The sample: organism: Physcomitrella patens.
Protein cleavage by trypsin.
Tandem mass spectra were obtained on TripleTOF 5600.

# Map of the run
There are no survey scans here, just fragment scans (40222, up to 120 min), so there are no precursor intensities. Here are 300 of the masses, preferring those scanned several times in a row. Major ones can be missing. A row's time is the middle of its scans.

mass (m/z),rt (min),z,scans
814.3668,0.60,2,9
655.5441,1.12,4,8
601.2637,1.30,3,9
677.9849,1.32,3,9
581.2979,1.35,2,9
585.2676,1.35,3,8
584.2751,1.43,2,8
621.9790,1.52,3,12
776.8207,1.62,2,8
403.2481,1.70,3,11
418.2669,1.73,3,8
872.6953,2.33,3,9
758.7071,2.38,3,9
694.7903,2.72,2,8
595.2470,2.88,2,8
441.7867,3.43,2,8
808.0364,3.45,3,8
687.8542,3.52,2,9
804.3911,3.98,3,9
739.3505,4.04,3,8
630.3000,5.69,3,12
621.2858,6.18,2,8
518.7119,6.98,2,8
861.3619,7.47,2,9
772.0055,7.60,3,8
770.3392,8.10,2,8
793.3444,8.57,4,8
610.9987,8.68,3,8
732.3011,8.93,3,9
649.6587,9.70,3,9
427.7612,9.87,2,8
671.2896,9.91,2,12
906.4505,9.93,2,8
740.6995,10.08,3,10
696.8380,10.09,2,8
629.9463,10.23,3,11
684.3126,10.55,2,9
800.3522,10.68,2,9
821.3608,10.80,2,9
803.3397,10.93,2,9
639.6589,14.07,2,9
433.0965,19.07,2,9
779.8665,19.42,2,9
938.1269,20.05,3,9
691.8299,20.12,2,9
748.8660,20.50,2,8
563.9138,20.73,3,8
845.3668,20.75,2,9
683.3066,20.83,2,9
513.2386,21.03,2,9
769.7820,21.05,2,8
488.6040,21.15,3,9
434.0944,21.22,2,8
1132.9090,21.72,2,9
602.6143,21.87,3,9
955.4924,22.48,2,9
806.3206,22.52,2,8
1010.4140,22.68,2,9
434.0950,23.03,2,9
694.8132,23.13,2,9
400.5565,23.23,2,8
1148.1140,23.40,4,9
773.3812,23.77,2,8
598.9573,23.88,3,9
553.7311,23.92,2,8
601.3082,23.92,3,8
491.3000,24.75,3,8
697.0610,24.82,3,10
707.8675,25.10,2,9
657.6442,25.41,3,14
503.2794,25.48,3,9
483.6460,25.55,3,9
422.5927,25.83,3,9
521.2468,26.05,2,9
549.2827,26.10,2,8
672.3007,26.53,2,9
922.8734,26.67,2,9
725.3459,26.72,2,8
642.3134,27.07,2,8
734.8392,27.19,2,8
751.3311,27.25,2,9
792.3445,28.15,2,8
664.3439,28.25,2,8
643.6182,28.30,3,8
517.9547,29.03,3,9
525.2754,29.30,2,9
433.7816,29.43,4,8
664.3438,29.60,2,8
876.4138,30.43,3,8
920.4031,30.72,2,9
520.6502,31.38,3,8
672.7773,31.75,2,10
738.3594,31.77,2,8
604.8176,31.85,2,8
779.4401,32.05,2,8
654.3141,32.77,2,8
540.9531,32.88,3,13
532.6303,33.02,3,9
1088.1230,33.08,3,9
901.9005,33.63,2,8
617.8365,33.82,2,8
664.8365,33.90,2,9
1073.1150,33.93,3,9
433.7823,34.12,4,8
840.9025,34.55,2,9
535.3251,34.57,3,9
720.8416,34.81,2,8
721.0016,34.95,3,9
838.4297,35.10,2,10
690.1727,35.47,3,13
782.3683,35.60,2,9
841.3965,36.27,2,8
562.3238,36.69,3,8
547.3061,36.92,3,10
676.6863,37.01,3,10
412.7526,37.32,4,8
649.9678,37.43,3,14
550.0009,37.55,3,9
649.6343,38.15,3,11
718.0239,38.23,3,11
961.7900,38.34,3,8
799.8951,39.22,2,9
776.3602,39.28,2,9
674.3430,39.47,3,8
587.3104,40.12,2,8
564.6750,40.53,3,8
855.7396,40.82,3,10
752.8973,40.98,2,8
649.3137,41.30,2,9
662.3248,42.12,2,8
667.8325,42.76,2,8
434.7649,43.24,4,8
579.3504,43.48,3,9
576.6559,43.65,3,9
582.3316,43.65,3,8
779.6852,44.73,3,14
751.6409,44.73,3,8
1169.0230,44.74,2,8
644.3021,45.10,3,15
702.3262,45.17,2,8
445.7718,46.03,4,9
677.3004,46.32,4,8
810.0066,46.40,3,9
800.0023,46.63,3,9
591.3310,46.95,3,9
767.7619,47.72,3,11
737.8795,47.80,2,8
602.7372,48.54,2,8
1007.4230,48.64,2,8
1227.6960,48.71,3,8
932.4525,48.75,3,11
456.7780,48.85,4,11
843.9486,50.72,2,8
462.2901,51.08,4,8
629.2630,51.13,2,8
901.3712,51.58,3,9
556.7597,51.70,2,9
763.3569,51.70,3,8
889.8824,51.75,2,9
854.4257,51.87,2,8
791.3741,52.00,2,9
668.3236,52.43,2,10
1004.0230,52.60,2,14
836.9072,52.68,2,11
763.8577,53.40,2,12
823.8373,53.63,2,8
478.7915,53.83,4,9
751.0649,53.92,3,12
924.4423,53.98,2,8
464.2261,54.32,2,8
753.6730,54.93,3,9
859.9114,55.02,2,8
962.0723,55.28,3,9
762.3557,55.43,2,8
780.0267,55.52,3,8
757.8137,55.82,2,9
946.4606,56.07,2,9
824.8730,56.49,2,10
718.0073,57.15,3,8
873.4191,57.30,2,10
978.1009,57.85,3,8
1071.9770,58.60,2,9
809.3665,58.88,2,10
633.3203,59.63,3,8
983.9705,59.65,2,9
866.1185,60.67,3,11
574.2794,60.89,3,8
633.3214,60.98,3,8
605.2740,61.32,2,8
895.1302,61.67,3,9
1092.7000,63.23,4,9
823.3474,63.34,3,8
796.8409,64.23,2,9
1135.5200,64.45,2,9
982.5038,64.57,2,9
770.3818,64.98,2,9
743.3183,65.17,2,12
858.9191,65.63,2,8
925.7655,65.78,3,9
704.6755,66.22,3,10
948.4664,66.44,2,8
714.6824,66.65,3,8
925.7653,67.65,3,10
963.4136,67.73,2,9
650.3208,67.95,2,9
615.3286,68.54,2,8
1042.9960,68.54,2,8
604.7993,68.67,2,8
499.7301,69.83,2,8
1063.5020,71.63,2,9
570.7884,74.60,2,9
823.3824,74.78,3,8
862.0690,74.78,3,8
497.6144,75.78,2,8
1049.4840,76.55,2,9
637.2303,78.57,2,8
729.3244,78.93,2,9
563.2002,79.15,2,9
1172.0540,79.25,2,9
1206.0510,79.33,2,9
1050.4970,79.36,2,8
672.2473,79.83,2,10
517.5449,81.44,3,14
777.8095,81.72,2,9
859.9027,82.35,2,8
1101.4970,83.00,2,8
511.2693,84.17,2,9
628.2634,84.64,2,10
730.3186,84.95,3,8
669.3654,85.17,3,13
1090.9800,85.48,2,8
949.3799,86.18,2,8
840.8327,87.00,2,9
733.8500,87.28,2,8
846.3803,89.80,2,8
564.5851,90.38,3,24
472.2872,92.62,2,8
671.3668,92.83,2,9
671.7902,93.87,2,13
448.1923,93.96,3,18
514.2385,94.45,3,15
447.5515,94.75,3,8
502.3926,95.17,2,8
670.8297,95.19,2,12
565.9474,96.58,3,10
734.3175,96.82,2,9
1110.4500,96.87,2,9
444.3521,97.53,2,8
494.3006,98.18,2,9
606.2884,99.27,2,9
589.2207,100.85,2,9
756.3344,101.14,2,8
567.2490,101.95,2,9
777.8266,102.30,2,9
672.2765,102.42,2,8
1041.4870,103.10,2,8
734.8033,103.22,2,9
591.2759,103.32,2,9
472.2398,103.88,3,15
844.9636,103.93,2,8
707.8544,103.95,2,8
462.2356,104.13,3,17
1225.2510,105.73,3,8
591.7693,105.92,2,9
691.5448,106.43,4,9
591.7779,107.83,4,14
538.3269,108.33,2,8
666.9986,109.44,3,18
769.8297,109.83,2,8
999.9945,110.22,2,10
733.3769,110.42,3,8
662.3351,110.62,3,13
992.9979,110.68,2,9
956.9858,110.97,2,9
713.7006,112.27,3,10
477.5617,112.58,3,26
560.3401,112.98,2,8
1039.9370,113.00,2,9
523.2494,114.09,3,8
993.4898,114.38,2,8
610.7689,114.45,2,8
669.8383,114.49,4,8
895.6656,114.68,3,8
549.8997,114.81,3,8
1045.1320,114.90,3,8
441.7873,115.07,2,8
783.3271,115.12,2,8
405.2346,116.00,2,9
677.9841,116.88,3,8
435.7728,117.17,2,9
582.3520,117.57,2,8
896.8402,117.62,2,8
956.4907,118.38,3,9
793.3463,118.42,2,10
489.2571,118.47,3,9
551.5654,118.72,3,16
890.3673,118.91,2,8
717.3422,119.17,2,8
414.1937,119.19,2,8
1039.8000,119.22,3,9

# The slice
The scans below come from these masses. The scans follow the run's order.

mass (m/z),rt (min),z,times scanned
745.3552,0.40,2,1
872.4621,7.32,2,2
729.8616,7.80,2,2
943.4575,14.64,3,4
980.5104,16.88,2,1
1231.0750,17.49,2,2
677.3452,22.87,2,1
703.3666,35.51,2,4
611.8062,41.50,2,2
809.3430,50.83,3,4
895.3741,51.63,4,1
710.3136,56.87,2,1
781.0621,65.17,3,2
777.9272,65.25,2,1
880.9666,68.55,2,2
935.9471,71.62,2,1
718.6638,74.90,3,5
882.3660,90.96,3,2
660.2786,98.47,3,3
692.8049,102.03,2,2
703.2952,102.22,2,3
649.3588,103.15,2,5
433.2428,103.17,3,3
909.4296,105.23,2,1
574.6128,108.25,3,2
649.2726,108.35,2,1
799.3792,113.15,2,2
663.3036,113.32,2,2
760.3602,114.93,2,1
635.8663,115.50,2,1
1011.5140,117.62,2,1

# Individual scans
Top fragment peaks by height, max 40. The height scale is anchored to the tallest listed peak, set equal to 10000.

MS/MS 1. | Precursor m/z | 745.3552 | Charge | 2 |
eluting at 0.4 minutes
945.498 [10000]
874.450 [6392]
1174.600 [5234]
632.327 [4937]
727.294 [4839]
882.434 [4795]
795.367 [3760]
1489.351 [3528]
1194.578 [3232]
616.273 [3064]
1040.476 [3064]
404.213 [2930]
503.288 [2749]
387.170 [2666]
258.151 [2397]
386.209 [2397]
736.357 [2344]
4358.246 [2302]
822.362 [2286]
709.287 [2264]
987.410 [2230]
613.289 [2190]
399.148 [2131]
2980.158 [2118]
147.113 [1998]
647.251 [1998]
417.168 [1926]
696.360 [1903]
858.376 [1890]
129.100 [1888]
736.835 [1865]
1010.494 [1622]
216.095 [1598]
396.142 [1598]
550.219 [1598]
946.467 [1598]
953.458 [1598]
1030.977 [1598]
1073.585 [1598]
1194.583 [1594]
Assignments:
* 945.498 = y8
* 874.450 = y7
* 1174.600 = y10
* 632.327 = y5
* 727.294 = b7-H2O
* 404.213 = y3
* 503.288 = y4
* 386.209 = y3-H2O
* 736.357 = parent-H2O(2+)
* 987.410 = b9
* 399.148 = b4-H2O
* 147.113 = y1
* 417.168 = b4
* 858.376 = b8
* 736.835 = parent-NH3(2+)
Best hit: DAETQAELEVQEK
Chance of being right: 99%

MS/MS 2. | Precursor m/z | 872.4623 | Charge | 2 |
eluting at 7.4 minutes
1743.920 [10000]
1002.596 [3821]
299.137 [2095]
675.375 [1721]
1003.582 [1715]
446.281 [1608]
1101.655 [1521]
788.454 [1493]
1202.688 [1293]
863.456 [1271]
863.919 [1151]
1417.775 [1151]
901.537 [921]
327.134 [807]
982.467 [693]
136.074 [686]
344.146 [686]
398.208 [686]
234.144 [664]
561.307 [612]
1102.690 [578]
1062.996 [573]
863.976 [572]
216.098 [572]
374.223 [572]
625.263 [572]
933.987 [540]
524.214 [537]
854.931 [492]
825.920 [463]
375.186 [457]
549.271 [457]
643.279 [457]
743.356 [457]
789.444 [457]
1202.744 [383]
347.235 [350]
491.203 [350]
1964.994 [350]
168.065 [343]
Assignments:
* 1743.920 = parent
* 1002.596 = y9
* 299.137 = a2
* 675.375 = y6
* 1101.655 = y10
* 788.454 = y7
* 1202.688 = y11
* 863.456 = parent-H2O(2+)
* 1417.775 = y13
* 901.537 = y8
* 327.134 = b2
* 136.074 = imm Y
* 234.144 = y2
* 216.098 = internal SQ
* 625.263 = b5-H2O
* 524.214 = b4-H2O
* 643.279 = b5
* 347.235 = y3
Best hit: YYSQTVTLLNDVLSK
Chance of being right: 99%

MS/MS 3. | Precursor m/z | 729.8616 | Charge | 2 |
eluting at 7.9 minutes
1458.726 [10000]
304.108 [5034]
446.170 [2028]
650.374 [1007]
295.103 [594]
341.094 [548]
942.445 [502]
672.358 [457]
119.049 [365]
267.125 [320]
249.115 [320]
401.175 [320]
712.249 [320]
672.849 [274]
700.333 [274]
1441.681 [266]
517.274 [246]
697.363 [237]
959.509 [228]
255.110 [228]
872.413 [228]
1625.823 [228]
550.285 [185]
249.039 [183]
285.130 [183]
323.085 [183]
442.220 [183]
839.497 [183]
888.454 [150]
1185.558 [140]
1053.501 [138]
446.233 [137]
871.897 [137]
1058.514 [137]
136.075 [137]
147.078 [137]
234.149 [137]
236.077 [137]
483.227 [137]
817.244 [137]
Assignments:
* 1458.726 = parent
* 942.445 = b8
* 672.358 = y11(2+)
* 401.175 = b3
* 700.333 = b6
* 517.274 = y4
* 255.110 = b2-NH3
* 888.454 = y7
* 1185.558 = b10
* 1053.501 = b9-H2O
* 483.227 = b4-NH3
Best hit: DREVAELEENVR
Chance of being right: 90%

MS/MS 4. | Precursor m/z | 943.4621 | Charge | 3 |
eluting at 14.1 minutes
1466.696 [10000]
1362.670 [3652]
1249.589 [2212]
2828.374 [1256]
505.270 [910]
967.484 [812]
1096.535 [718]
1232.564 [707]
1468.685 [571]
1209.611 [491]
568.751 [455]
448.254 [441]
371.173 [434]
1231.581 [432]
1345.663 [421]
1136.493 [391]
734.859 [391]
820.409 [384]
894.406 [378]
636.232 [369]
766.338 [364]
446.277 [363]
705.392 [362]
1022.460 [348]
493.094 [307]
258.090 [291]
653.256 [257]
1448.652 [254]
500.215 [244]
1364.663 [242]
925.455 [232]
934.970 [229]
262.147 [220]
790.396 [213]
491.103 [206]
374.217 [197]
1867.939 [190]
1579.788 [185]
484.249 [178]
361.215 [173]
Assignments:
* 1466.696 = y13
* 1362.670 = b11
* 1249.589 = b10
* 2828.374 = parent
* 505.270 = y5
* 967.484 = y9
* 1096.535 = y10
* 1232.564 = b10-NH3
* 1209.611 = y11
* 448.254 = y4
* 371.173 = internal IPC(cam)
* 1231.581 = b10-H2O
* 1345.663 = b11-NH3
* 1136.493 = b9
* 820.409 = y8
* 894.406 = b7
* 636.232 = b5-NH3
* 766.338 = b6
* 705.392 = y7
* 1022.460 = b8
* 258.090 = internal PC(cam)
* 653.256 = b5
* 500.215 = internal PC(cam)IE
* 262.147 = y2
* 790.396 = y14(2+)
* 1579.788 = y14
* 484.249 = y9(2+)
* 361.215 = y3
Best hit: QVDYM(ox)IQQNLIPC(cam)IEFDTVGSVSR
Chance of being right: 99%

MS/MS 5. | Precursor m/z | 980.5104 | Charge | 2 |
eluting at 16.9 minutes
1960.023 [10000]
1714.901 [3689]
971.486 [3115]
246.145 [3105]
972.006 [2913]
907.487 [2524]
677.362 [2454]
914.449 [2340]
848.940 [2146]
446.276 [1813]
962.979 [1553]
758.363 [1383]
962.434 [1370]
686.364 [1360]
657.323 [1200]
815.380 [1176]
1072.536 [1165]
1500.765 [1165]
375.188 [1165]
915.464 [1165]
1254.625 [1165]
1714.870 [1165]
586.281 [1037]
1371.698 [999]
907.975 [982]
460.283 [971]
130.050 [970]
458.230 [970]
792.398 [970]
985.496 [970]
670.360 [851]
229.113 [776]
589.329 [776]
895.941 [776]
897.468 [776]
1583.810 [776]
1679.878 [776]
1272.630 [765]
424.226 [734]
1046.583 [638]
Assignments:
* 1960.023 = parent
* 1714.901 = b17
* 246.145 = y2
* 972.006 = parent-NH3(2+)
* 914.449 = b9
* 758.363 = b7
* 657.323 = b6
* 815.380 = b8
* 1072.536 = b11
* 1500.765 = b15
* 1254.625 = b13-H2O
* 586.281 = b5
* 1371.698 = b14
* 460.283 = y4
* 130.050 = y1-NH3
* 458.230 = b4
* 985.496 = b10
* 589.329 = y5
* 1583.810 = b16-H2O
* 1272.630 = b13
* 1046.583 = y10
Best hit: QTDIQATGVASSLVETIVQ
Chance of being right: 98%

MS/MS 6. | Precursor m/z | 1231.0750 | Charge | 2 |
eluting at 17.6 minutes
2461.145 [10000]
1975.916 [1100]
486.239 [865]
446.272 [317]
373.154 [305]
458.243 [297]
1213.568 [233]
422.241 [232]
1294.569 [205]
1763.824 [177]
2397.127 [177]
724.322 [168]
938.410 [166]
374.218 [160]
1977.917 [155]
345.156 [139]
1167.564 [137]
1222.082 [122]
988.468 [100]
Assignments:
* 2461.145 = parent
* 1975.916 = y18
* 486.239 = b5
* 373.154 = b4
* 458.243 = a5
* 422.241 = b5-CH4SO
* 1294.569 = y11
* 1763.824 = y16
* 724.322 = y6
* 938.410 = y8
* 345.156 = a4
* 1167.564 = b12
* 1222.082 = parent-H2O(2+)
* 988.468 = y18(2+)
Best hit: M(ox)GPAIPDAGELVEQVDVFDDAEK
Chance of being right: 90%

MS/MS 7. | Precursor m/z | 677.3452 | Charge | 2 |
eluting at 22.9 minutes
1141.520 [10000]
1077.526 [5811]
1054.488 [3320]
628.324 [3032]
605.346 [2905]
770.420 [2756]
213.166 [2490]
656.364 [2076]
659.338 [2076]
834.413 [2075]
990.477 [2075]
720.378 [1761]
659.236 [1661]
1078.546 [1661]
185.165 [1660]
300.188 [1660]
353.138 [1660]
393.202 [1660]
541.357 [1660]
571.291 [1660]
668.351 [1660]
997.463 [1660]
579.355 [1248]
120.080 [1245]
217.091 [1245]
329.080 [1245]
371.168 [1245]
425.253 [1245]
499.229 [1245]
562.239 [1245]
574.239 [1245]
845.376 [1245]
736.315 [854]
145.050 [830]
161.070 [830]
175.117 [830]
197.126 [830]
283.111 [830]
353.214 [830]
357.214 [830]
Assignments:
* 1141.520 = y10
* 1077.526 = y10-CH4SO
* 1054.488 = y9
* 605.346 = y5
* 656.364 = y6-CH4SO
* 834.413 = y7
* 720.378 = y6
* 185.165 = a2
* 300.188 = b3
* 668.351 = parent-H2O(2+)
* 997.463 = y8
* 499.229 = y8(2+)
* 175.117 = y1
* 357.214 = b4
Best hit: VLSGYNDVIM(ox)AR
Chance of being right: 99%

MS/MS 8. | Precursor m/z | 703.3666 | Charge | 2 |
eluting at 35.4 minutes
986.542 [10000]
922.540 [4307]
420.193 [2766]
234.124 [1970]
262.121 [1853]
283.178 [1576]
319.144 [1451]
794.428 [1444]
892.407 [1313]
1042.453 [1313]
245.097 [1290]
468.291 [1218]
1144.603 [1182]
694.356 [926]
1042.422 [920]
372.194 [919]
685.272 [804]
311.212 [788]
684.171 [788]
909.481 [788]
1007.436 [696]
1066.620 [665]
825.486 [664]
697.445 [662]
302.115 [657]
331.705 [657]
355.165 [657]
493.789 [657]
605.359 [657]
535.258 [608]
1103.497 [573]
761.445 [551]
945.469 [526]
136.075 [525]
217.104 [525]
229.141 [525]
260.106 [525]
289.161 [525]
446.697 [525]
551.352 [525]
Assignments:
* 986.542 = y9
* 420.193 = b4
* 234.124 = a2
* 262.121 = b2
* 319.144 = b3
* 1144.603 = y11
* 694.356 = parent-H2O(2+)
* 302.115 = b3-NH3
* 535.258 = y4
* 761.445 = y6
* 289.161 = y2
Best hit: NFGTPGAIIVM(ox)NR
Chance of being right: 99%

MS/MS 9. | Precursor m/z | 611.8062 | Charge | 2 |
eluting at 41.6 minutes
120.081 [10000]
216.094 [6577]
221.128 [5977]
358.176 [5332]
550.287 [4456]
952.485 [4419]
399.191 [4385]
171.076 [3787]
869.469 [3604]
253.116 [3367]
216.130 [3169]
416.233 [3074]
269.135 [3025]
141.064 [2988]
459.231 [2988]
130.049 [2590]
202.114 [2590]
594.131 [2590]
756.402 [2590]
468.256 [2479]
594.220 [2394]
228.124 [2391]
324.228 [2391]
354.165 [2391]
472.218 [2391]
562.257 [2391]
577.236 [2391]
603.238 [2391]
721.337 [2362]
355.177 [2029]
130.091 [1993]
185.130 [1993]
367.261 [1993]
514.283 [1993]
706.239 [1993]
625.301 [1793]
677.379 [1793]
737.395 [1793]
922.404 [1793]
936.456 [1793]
Assignments:
* 120.081 = imm F
* 216.094 = b2
* 358.176 = b4
* 952.485 = b10-H2O
* 253.116 = y2
* 354.165 = y3
* 625.301 = b7-NH3
Best hit: NTAALNGNITFS
Chance of being right: 65%

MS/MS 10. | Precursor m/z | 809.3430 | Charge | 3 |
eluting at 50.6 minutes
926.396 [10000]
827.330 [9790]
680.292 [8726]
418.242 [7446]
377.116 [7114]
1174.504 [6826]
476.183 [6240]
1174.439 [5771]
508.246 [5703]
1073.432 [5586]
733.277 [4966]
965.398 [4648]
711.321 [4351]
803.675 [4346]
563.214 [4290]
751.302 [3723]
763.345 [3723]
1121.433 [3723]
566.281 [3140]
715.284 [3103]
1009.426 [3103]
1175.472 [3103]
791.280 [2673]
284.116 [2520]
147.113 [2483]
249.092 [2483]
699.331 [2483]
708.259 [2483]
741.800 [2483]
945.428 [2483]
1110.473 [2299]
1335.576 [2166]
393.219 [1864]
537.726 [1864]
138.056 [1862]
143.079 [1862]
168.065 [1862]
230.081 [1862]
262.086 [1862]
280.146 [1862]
Assignments:
* 680.292 = y6
* 377.116 = b3
* 476.183 = b4
* 508.246 = y4
* 1073.432 = y9
* 733.277 = b7-H2O
* 965.398 = b9
* 803.675 = parent-NH3(3+)
* 563.214 = b5
* 751.302 = b7
* 1121.433 = b11-H2O
* 147.113 = y1
* 1335.576 = b13-H2O
* 393.219 = y3
* 262.086 = b2
Best hit: C(cam)TDVSSTVDSSLTMVM(diox)GDDM(ox)VK
Chance of being right: 30%
Not ruled out: C(cam)TDVSSTVDSSLTM(ox)VMGDDM(diox)VK (5%)
The peaks do not settle the modification site.

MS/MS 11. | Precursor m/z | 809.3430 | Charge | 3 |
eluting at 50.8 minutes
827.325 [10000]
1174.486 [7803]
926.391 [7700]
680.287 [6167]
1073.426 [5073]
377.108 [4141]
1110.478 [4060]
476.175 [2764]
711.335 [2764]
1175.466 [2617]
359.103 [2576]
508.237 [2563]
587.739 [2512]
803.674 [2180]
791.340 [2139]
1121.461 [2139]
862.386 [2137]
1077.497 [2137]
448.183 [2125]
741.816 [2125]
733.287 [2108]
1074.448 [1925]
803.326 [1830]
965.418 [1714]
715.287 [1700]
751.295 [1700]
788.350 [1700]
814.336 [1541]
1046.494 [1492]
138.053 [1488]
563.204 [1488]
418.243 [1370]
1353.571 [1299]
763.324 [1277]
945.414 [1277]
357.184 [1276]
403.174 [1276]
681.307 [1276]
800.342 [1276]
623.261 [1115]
Assignments:
* 1174.486 = y10
* 680.287 = y6
* 1073.426 = y9
* 377.108 = b3
* 476.175 = b4
* 359.103 = b3-H2O
* 508.237 = y4
* 587.739 = y10(2+)
* 803.674 = parent-NH3(3+)
* 448.183 = a4
* 733.287 = b7-H2O
* 1074.448 = y20-NH3(2+)
* 803.326 = parent-H2O(3+)
* 751.295 = b7
* 563.204 = b5
* 1353.571 = b13
* 623.261 = y5
Best hit: C(cam)TDVSSTVDSSLTMVM(diox)GDDM(ox)VK
Chance of being right: 20%
Not ruled out: C(cam)TDVSSTVDSSLTM(diox)VMGDDM(ox)VK (15%)
The peaks do not settle the modification site.

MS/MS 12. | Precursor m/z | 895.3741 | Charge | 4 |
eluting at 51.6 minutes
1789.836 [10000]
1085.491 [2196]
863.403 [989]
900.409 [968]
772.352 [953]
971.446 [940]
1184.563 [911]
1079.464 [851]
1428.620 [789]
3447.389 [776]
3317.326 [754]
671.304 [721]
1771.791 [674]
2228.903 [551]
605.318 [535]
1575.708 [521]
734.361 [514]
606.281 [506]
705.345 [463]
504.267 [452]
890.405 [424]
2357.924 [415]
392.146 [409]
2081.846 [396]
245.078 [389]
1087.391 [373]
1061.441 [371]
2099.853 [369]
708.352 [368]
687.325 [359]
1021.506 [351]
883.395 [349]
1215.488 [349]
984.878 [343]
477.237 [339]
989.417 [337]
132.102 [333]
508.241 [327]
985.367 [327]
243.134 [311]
Assignments:
* 863.403 = y7
* 3447.389 = b30
* 2228.903 = b19
* 605.318 = y5
* 1575.708 = y14-NH3
* 734.361 = y6
* 504.267 = y4
* 2357.924 = b20
* 2081.846 = b18-H2O
* 2099.853 = b18
* 984.878 = b17-H2O(2+)
* 132.102 = y1
* 985.367 = b17-NH3(2+)
* 243.134 = y2-H2O
Best hit: ESGEYDHNEELDHSDQTLEEAADTEETKDEL
Chance of being right: 90%
Probably mixed in: LTFDEVNAQTYM(ox)DVK, 2+, precursor 895.42. Ions: b4 477.237, b5 606.281, b6 705.345, y6 772.352, y9 1085.491, y10 1184.563

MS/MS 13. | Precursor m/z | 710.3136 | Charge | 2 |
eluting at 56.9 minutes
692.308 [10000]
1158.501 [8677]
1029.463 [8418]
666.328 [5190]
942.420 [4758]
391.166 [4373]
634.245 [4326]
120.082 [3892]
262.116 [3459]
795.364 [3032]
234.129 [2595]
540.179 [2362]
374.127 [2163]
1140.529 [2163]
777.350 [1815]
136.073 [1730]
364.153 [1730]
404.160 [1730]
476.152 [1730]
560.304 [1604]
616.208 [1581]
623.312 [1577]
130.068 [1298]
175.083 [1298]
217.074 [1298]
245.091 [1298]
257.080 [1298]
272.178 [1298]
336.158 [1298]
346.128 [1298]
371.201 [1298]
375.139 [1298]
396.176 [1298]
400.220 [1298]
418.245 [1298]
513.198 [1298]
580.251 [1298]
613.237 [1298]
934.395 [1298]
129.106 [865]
Assignments:
* 1158.501 = y9
* 1029.463 = y8
* 666.328 = y5
* 942.420 = y7
* 391.166 = b3
* 120.082 = imm F
* 262.116 = b2
* 795.364 = y6
* 777.350 = y6-H2O
* 245.091 = b2-NH3
Best hit: NFESFEQFSER
Chance of being right: 99%

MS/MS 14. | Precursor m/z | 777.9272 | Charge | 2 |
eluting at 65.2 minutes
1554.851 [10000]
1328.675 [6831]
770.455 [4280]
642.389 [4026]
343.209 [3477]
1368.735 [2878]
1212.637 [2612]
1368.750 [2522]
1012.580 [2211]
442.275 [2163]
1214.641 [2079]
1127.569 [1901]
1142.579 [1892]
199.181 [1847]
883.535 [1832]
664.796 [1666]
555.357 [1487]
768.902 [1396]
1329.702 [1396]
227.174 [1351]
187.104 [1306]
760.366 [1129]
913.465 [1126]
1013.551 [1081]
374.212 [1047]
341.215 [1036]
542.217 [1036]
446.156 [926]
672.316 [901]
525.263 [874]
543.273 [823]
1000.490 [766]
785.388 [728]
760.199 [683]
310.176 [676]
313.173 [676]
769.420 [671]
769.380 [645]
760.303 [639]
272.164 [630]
Assignments:
* 1554.851 = parent
* 1328.675 = y12
* 770.455 = y7
* 642.389 = y6
* 343.209 = y3
* 1212.637 = b11
* 1368.750 = b12
* 1012.580 = y9
* 442.275 = y4
* 1214.641 = y11
* 199.181 = a2
* 883.535 = y8
* 555.357 = y5
* 227.174 = b2
* 187.104 = y2
* 913.465 = b8
* 341.215 = b3
* 672.316 = b6
* 525.263 = b5-H2O
* 543.273 = b5
* 1000.490 = b9
* 785.388 = b7
* 769.420 = parent-NH3(2+)
Best hit: IINSDEIQSIVRPA
Chance of being right: 99%

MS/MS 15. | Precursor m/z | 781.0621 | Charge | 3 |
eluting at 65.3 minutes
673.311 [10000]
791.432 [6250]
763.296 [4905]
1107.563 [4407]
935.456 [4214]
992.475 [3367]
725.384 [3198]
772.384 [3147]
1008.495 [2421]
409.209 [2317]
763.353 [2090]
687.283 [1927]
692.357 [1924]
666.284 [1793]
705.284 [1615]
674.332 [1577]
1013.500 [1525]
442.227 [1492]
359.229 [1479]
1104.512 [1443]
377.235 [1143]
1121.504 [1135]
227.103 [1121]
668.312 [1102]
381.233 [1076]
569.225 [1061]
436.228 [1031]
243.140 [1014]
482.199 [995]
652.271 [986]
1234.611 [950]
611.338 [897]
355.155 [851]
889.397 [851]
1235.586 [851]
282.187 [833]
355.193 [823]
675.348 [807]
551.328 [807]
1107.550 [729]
Assignments:
* 1107.563 = b12
* 935.456 = y9
* 992.475 = y10
* 725.384 = b8
* 1008.495 = b11
* 1104.512 = y11-NH3
* 1121.504 = y11
* 668.312 = y6
* 569.225 = y5
* 482.199 = y4
* 1234.611 = y12
Best hit: PALVSEGAPEGVIEGPAVVSS(ph)PAK
Chance of being right: 85%
Not ruled out: PALVSEGAPEGVIEGPAVVS(ph)SPAK (5%)
The peaks do not settle the modification site.

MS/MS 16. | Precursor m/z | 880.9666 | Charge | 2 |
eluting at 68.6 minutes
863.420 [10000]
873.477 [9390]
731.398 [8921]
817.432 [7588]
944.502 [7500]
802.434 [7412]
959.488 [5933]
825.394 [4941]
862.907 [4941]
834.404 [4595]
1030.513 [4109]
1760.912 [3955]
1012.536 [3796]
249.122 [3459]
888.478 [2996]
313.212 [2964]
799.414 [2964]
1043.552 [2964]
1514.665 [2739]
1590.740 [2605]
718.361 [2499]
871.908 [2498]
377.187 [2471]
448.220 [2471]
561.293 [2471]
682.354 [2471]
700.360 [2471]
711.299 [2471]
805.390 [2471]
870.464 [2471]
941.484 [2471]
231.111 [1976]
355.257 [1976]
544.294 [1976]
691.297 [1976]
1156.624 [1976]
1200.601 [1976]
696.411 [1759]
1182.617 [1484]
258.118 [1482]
Assignments:
* 873.477 = y9
* 731.398 = y7
* 817.432 = b8
* 944.502 = y10
* 802.434 = y8
* 959.488 = b10
* 1012.536 = b11-H2O
* 888.478 = b9
* 799.414 = b8-H2O
* 718.361 = b7
* 561.293 = y5
* 700.360 = b7-H2O
* 870.464 = b9-H2O
* 941.484 = b10-H2O
* 1182.617 = b13-H2O
Best hit: STLTDSLVAAAGIIAQET
Chance of being right: 90%

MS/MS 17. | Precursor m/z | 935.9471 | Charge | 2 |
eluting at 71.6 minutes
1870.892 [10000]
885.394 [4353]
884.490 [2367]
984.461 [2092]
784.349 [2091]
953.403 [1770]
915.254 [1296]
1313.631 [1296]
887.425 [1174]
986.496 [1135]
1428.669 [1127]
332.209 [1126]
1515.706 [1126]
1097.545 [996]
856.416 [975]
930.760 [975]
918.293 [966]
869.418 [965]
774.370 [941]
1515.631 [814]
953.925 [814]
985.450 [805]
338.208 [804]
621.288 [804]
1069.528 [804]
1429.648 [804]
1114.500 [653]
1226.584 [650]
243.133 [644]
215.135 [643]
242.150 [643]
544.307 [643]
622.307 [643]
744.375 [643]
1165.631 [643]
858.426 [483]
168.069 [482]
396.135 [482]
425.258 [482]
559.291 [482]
Assignments:
* 1870.892 = parent
* 885.394 = y7
* 984.461 = y8
* 784.349 = y6
* 1313.631 = y11
* 887.425 = b8
* 986.496 = b9
* 1428.669 = y12
* 1515.706 = y13
* 1097.545 = y9
* 869.418 = b8-H2O
* 338.208 = b3-H2O
* 621.288 = y5
* 1069.528 = b10-H2O
* 1226.584 = y10
* 243.133 = b2
* 215.135 = a2
Best hit: EILSDSELVTYTEESR
Chance of being right: 99%

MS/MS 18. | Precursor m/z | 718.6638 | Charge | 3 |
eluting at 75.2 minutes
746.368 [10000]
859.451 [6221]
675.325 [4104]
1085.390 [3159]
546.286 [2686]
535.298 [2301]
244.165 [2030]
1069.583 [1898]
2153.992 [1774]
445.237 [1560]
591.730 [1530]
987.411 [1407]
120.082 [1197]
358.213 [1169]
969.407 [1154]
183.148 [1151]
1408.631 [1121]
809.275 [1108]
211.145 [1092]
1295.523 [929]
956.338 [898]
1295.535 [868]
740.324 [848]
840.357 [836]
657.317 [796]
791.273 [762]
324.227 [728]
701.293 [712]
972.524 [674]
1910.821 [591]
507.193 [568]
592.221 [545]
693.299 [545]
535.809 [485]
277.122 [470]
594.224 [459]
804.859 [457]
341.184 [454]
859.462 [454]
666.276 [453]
Assignments:
* 746.368 = y7
* 859.451 = y8
* 675.325 = y6
* 1085.390 = b10
* 546.286 = y5
* 535.298 = y10(2+)
* 244.165 = y2
* 1069.583 = y10
* 445.237 = y4
* 591.730 = b11(2+)
* 987.411 = b10-H3PO4
* 120.082 = imm F
* 358.213 = y3
* 183.148 = internal PL-CO
* 1408.631 = b13
* 809.275 = b8
* 211.145 = internal PL
* 956.338 = b9
* 1295.535 = b12
* 740.324 = b14(2+)
* 657.317 = y6-H2O
* 791.273 = b8-H2O
* 324.227 = internal PLL
* 972.524 = y9
* 1910.821 = b18
* 804.859 = b15(2+)
* 341.184 = y3-NH3
Best hit: SSS(ph)SHGSVFEPLLAETSNPK
Chance of being right: 25%
Not ruled out: SS(ph)SSHGSVFEPLLAETSNPK (25%); SSSS(ph)HGSVFEPLLAETSNPK (20%); S(ph)SSSHGSVFEPLLAETSNPK (20%)
The peaks do not settle the modification site.

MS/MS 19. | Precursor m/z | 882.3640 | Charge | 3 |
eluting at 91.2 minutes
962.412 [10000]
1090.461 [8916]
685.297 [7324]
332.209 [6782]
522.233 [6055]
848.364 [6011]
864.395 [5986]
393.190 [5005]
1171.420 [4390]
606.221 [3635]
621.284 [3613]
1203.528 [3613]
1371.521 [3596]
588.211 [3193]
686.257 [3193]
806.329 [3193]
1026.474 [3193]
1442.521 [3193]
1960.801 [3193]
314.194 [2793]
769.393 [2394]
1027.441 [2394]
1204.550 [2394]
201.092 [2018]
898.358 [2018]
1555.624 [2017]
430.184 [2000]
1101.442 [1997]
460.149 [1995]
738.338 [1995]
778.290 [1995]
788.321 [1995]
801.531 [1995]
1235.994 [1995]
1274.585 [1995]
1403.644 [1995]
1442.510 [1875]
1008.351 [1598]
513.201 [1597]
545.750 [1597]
Assignments:
* 962.412 = y7
* 1090.461 = y8
* 685.297 = y5
* 522.233 = y4
* 848.364 = y6
* 393.190 = y3
* 1171.420 = b11
* 606.221 = b6
* 1203.528 = y9
* 1371.521 = b13
* 588.211 = b6-H2O
* 1442.521 = b14
* 1960.801 = b18
* 1555.624 = b15
* 460.149 = b5-H2O
* 1274.585 = y10
* 1403.644 = y11
* 1008.351 = b10
Best hit: DGM(ox)SAQSEGEYAEALQNYYEAM(ox)R
Chance of being right: 99%

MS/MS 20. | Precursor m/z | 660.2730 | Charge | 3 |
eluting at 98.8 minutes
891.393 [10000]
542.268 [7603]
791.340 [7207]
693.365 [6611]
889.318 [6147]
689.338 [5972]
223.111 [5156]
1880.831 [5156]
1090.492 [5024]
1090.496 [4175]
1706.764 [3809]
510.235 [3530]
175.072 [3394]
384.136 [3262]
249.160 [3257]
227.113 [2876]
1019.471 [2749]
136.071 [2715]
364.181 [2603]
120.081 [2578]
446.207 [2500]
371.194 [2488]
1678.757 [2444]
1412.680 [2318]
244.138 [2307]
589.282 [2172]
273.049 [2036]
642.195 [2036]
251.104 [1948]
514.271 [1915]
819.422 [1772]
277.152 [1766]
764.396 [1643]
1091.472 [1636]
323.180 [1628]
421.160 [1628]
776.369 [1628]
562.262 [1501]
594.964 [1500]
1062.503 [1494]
Assignments:
* 891.393 = b9
* 542.268 = b6
* 791.340 = y7-H3PO4
* 889.318 = y7
* 689.338 = b7
* 1090.492 = b11
* 1706.764 = b16
* 510.235 = b10(2+)
* 175.072 = y2-H3PO4
* 227.113 = b2-NH3
* 1019.471 = b10
* 120.081 = imm F
* 446.207 = b9(2+)
* 371.194 = y4-H3PO4
* 1412.680 = b14-H3PO4
* 244.138 = b2
* 273.049 = y2
* 514.271 = a6
* 323.180 = b3-H2O
* 421.160 = internal PRS(ph)
* 776.369 = b8
* 1062.503 = a11
Best hit: SRPSGGFSDQAPRS(ph)PVS(ph)S
Chance of being right: 65%
Not ruled out: SRPSGGFSDQAPRS(ph)PVSS(ph) (35%)
The peaks do not settle the modification site.

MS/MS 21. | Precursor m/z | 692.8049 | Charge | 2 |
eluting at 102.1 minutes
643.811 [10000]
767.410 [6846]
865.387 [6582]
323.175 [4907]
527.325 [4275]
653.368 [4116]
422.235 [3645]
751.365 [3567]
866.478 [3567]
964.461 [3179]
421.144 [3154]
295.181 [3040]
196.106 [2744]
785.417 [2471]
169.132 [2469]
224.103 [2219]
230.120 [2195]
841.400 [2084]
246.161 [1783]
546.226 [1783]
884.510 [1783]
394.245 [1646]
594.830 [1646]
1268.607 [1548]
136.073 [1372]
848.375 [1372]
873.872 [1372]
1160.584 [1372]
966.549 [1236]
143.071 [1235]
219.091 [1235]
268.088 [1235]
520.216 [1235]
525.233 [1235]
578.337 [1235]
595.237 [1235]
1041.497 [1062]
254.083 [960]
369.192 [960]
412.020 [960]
Assignments:
* 643.811 = parent-H3PO4(2+)
* 767.410 = y8-H3PO4
* 865.387 = y8
* 323.175 = b4-H3PO4
* 527.325 = y5
* 653.368 = y7-H3PO4
* 422.235 = b5-H3PO4
* 866.478 = y9-H3PO4
* 964.461 = y9
* 421.144 = b4
* 224.103 = b3-H3PO4
* 246.161 = y2
* 848.375 = y8-NH3
* 1160.584 = y11
* 520.216 = b5
* 1041.497 = b11-H3PO4
Best hit: GS(ph)PVVNGS(ph)PIAAR
Chance of being right: 99%

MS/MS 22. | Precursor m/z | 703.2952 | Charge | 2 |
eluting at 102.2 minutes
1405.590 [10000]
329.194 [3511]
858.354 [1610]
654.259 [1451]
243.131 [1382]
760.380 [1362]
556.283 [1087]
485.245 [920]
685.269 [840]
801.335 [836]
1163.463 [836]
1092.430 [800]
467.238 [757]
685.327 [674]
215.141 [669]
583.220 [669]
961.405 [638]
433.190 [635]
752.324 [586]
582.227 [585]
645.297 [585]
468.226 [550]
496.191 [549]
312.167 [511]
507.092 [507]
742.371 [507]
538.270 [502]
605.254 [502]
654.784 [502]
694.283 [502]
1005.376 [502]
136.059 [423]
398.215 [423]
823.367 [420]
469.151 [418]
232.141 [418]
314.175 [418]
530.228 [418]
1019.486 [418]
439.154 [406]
Assignments:
* 1405.590 = parent
* 329.194 = y3
* 858.354 = y8
* 654.259 = y6
* 243.131 = b2
* 760.380 = y8-H3PO4
* 556.283 = y6-H3PO4
* 485.245 = y5-H3PO4
* 801.335 = y7
* 1163.463 = y11
* 1092.430 = y10
* 215.141 = a2
* 583.220 = y5
* 752.324 = b7
* 582.227 = y11(2+)
* 496.191 = y4
* 312.167 = y3-NH3
* 605.254 = b6
* 694.283 = parent-H2O(2+)
* 1005.376 = y9
* 398.215 = y4-H3PO4
* 823.367 = b8
* 232.141 = y2
* 314.175 = b3
* 530.228 = b5-H2O
Best hit: LEASM(ox)GFASS(ph)PGR
Chance of being right: 99%

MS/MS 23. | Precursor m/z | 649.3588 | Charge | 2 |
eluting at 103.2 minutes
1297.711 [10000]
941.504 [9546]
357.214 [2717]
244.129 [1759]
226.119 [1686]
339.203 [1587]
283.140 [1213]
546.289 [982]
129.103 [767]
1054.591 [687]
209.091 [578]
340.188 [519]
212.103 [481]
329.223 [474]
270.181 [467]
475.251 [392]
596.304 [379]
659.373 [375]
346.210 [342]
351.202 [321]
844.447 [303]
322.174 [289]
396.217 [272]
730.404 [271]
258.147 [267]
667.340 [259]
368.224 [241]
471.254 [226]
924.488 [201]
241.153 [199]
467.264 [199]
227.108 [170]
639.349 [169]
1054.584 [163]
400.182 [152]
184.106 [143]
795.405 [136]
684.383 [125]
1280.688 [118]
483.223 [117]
Assignments:
* 1297.711 = parent
* 941.504 = y9
* 357.214 = b3
* 244.129 = b2
* 226.119 = b2-H2O
* 339.203 = b3-H2O
* 283.140 = internal PNA
* 546.289 = y5
* 129.103 = y1-H2O
* 1054.591 = y10
* 340.188 = b3-NH3
* 212.103 = internal PN
* 475.251 = y4
* 596.304 = internal PNAIAE
* 659.373 = y6
* 346.210 = y3
* 844.447 = y8
* 730.404 = y7
* 258.147 = y2-NH3
* 471.254 = y9(2+)
* 467.264 = internal PNAIA
* 639.349 = b6
* 400.182 = internal AEAQ
* 184.106 = internal PN-CO
Best hit: DKIPNAIAEAQK
Chance of being right: 99%

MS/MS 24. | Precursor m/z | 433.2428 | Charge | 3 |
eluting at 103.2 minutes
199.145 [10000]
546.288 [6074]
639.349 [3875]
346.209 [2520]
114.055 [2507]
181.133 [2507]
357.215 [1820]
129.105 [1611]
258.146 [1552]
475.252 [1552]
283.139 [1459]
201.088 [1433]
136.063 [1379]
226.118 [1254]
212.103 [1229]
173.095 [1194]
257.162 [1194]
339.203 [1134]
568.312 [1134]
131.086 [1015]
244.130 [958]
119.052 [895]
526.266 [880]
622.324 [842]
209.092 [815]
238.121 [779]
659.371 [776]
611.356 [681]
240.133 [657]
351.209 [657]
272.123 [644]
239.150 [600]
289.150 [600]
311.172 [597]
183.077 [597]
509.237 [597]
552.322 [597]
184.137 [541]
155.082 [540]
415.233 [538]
Same neutral mass as scan 23, at another charge and at about the same time. The peaks in common include that scan's b2, b3, b6, y3, y4, y5 and y6.
Assignments:
* 546.288 = y5
* 639.349 = b6
* 346.209 = y3
* 114.055 = b2-NH3(2+)
* 357.215 = b3
* 258.146 = y2-NH3
* 475.252 = y4
* 283.139 = internal PNA
* 201.088 = internal AE
* 226.118 = b2-H2O
* 212.103 = internal PN
* 257.162 = y2-H2O
* 339.203 = b3-H2O
* 568.312 = b5
* 244.130 = b2
* 622.324 = b6-NH3
* 659.371 = y6
* 611.356 = a6
* 272.123 = internal AEA
* 311.172 = b6-H2O(2+)
* 183.077 = internal AE-H2O
Best hit: DKIPNAIAEAQK
Chance of being right: 99%

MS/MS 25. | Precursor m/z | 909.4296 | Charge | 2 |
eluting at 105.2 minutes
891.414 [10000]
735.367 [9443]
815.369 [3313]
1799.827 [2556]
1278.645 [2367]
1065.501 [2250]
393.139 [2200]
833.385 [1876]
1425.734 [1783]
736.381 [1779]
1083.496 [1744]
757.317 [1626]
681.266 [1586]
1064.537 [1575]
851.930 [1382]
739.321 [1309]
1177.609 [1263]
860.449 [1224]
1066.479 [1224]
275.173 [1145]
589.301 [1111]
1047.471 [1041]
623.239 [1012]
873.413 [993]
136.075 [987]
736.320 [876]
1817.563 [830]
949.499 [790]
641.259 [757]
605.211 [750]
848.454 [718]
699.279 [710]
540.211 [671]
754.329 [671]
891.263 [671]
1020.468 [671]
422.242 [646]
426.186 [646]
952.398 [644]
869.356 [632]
Assignments:
* 735.367 = y6
* 1278.645 = y11
* 1065.501 = b9-H2O
* 393.139 = b3
* 1425.734 = y12
* 1083.496 = b9
* 1064.537 = y9
* 1177.609 = y10
* 1066.479 = b9-NH3
* 275.173 = y2
* 589.301 = y10(2+)
* 623.239 = b5-H2O
* 136.075 = imm Y
* 736.320 = b6-H2O
* 949.499 = y8
* 641.259 = b5
* 848.454 = y7
* 540.211 = b4
* 754.329 = b6
* 422.242 = y3
* 952.398 = b8-H2O
* 869.356 = b7
Best hit: NDYFTLDTIPESFKQ
Chance of being right: 99%

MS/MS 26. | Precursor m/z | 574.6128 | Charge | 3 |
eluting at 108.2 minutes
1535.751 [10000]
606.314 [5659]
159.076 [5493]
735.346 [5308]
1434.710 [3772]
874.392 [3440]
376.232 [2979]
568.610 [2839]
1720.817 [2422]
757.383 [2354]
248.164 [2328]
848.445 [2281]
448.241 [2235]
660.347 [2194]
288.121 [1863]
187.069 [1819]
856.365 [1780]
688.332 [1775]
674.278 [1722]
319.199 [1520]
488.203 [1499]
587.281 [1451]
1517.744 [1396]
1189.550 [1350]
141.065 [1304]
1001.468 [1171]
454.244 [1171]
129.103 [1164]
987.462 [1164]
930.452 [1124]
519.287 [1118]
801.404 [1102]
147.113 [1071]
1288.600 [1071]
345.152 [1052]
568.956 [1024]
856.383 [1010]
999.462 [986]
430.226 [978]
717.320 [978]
Assignments:
* 1535.751 = y14
* 606.314 = y6
* 159.076 = a2
* 735.346 = y7
* 1434.710 = y13
* 874.392 = b8
* 568.610 = parent-H2O(3+)
* 248.164 = y2
* 848.445 = y8
* 448.241 = y4
* 660.347 = y12(2+)
* 288.121 = b3
* 187.069 = b2
* 674.278 = b6
* 319.199 = y3
* 1517.744 = y14-H2O
* 129.103 = y1-H2O
* 987.462 = b9
* 519.287 = y5
* 147.113 = y1
* 856.383 = b8-H2O
* 430.226 = y4-H2O
Best hit: DATDDRVTIESAEATK
Chance of being right: 99%

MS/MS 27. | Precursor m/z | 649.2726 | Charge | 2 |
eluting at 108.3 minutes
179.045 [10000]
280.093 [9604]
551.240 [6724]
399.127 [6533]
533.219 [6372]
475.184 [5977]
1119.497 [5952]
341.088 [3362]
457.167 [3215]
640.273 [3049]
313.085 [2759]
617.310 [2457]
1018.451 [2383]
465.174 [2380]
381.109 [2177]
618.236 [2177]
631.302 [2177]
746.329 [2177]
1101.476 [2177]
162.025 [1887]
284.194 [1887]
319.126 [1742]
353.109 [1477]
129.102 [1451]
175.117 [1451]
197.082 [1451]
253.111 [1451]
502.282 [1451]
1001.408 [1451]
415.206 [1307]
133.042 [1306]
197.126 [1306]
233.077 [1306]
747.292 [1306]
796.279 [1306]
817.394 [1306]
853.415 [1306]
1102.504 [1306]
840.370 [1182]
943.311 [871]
Assignments:
* 179.045 = y1
* 280.093 = y2
* 1119.497 = b11
* 640.273 = parent-H2O(2+)
* 1018.451 = b10
* 465.174 = y4
* 746.329 = b7
* 1101.476 = b11-H2O
* 284.194 = b3
* 1001.408 = b10-NH3
* 133.042 = imm C(cam)
* 796.279 = y7
* 943.311 = y8
Best hit: GILAM(ox)DESNATC(cam)
Chance of being right: 99%

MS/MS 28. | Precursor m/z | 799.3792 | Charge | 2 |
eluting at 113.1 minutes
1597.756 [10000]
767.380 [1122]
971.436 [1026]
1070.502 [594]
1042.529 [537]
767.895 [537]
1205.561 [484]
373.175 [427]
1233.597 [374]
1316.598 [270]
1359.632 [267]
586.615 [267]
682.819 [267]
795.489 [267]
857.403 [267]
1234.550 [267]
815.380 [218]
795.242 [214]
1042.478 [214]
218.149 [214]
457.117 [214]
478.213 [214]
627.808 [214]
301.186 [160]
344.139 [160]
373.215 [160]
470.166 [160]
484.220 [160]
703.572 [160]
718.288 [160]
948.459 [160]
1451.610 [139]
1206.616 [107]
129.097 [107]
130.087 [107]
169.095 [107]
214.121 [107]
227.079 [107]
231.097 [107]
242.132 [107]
Assignments:
* 767.380 = parent-CH4SO(2+)
* 971.436 = b8
* 1070.502 = b9
* 1233.597 = b10
* 1316.598 = b11-CH4SO
* 857.403 = b7
* 218.149 = y2
* 627.808 = y10(2+)
* 301.186 = y3-CH4SO
* 344.139 = b3
* 130.087 = y1-NH3
Best hit: (ac)-ATEVREENVYM(ox)AK
Chance of being right: 90%

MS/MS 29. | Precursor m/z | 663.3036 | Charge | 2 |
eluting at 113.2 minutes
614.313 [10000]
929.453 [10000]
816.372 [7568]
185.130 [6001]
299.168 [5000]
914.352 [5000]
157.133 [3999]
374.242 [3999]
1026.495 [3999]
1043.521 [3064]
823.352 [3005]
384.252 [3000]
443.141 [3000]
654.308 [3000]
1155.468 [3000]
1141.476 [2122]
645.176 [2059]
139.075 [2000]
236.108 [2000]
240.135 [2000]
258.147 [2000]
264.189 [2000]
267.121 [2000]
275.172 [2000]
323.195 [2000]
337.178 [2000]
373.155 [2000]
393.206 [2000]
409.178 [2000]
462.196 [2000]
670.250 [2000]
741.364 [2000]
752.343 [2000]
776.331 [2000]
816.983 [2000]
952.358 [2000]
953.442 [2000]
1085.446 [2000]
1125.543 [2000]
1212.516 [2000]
Assignments:
* 614.313 = parent-H3PO4(2+)
* 929.453 = y8-H3PO4
* 816.372 = y7-H3PO4
* 185.130 = b2
* 299.168 = b3
* 914.352 = y7
* 157.133 = a2
* 374.242 = y3
* 654.308 = parent-H2O(2+)
* 1141.476 = y9
* 258.147 = y2-NH3
* 275.172 = y2
* 952.358 = b8
* 953.442 = b9-H3PO4
* 1212.516 = y10
Best hit: LANLS(ph)EDEVQK
Chance of being right: 99%

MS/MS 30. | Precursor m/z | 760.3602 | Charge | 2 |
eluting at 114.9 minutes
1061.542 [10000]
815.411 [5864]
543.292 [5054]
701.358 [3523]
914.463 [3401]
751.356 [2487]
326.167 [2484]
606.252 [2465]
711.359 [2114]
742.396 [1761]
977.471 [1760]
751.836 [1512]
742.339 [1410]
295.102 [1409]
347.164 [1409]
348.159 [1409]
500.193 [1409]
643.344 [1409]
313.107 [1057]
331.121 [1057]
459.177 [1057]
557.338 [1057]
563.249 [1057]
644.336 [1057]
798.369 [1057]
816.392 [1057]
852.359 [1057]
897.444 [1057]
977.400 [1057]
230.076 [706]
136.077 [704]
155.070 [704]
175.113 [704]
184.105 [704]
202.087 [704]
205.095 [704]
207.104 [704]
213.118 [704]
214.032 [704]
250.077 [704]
Assignments:
* 1061.542 = y10
* 815.411 = y8
* 543.292 = y5
* 701.358 = y7
* 914.463 = y9
* 751.356 = parent-H2O(2+)
* 606.252 = b5
* 751.836 = parent-NH3(2+)
* 347.164 = y3
* 331.121 = b3
* 459.177 = b4
* 644.336 = y6
* 798.369 = y8-NH3
* 897.444 = y9-NH3
* 230.076 = b2
Best hit: DNTQFVNGTPVGDR
Chance of being right: 99%

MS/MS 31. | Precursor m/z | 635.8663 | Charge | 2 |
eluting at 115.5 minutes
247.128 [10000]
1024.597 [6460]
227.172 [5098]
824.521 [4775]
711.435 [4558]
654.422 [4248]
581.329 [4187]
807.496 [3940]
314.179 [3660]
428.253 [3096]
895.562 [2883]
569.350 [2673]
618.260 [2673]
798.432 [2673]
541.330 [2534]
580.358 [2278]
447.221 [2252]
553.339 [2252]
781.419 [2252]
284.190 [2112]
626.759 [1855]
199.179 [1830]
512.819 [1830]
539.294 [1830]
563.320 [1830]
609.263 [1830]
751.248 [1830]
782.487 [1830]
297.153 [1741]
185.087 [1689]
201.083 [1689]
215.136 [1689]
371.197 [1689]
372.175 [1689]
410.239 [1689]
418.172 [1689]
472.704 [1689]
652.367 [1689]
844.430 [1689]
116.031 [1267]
Assignments:
* 247.128 = y2
* 1024.597 = b10
* 227.172 = b2
* 824.521 = b8
* 711.435 = b7
* 654.422 = b6
* 807.496 = b8-NH3
* 895.562 = b9
* 541.330 = b5
* 199.179 = a2
* 201.083 = internal AE
* 844.430 = y8
Best hit: IIISNLGIAELD
Chance of being right: 99%

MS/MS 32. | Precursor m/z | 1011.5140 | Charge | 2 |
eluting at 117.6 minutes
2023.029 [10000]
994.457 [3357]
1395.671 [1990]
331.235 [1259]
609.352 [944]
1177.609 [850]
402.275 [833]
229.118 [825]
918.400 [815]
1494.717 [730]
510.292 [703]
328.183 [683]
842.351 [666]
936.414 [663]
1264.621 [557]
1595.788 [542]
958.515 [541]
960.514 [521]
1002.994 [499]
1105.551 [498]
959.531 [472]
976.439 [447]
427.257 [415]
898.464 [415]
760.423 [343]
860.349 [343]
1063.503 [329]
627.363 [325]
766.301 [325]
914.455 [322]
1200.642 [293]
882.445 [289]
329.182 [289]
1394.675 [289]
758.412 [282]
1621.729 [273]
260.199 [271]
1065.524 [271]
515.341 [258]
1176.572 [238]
Assignments:
* 1395.671 = y13
* 331.235 = y3
* 609.352 = b6-H2O
* 402.275 = y4
* 229.118 = b2
* 1494.717 = y14
* 510.292 = b5-H2O
* 328.183 = b3
* 1264.621 = y12
* 1595.788 = y15
* 1002.994 = parent-NH3(2+)
* 427.257 = b4
* 898.464 = b9-H2O
* 1063.503 = b10
* 627.363 = b6
* 758.412 = b7
* 260.199 = y2
Best hit: DLVVTVMSAM(ox)GEEQ(deam)IAALK
Chance of being right: 35%

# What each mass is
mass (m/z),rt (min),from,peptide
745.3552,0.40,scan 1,DAETQAELEVQEK
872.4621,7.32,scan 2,YYSQTVTLLNDVLSK
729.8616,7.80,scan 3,DREVAELEENVR
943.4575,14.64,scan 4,QVDYM(ox)IQQNLIPC(cam)IEFDTVGSVSR
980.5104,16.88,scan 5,QTDIQATGVASSLVETIVQ
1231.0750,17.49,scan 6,M(ox)GPAIPDAGELVEQVDVFDDAEK
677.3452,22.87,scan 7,VLSGYNDVIM(ox)AR
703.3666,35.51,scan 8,NFGTPGAIIVM(ox)NR
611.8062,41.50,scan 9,NTAALNGNITFS (uncertain)
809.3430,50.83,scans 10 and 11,C(cam)TDVSSTVDSSLTMVM(diox)GDDM(ox)VK (only a guess)
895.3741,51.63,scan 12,ESGEYDHNEELDHSDQTLEEAADTEETKDEL
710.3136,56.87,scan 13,NFESFEQFSER
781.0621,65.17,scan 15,PALVSEGAPEGVIEGPAVVSS(ph)PAK (site uncertain)
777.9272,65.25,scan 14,IINSDEIQSIVRPA
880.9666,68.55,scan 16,STLTDSLVAAAGIIAQET
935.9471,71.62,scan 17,EILSDSELVTYTEESR
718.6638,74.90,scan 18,SSS(ph)SHGSVFEPLLAETSNPK (site uncertain)
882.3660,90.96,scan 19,DGM(ox)SAQSEGEYAEALQNYYEAM(ox)R
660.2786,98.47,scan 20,SRPSGGFSDQAPRS(ph)PVS(ph)S (site uncertain)
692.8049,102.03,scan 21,GS(ph)PVVNGS(ph)PIAAR
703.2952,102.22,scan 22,LEASM(ox)GFASS(ph)PGR
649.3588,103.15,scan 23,DKIPNAIAEAQK
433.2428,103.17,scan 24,DKIPNAIAEAQK
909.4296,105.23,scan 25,NDYFTLDTIPESFKQ
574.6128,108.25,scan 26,DATDDRVTIESAEATK
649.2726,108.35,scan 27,GILAM(ox)DESNATC(cam)
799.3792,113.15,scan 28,(ac)-ATEVREENVYM(ox)AK
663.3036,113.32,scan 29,LANLS(ph)EDEVQK
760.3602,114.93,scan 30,DNTQFVNGTPVGDR
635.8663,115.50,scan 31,IIISNLGIAELD
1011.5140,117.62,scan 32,DLVVTVMSAM(ox)GEEQ(deam)IAALK (only a guess)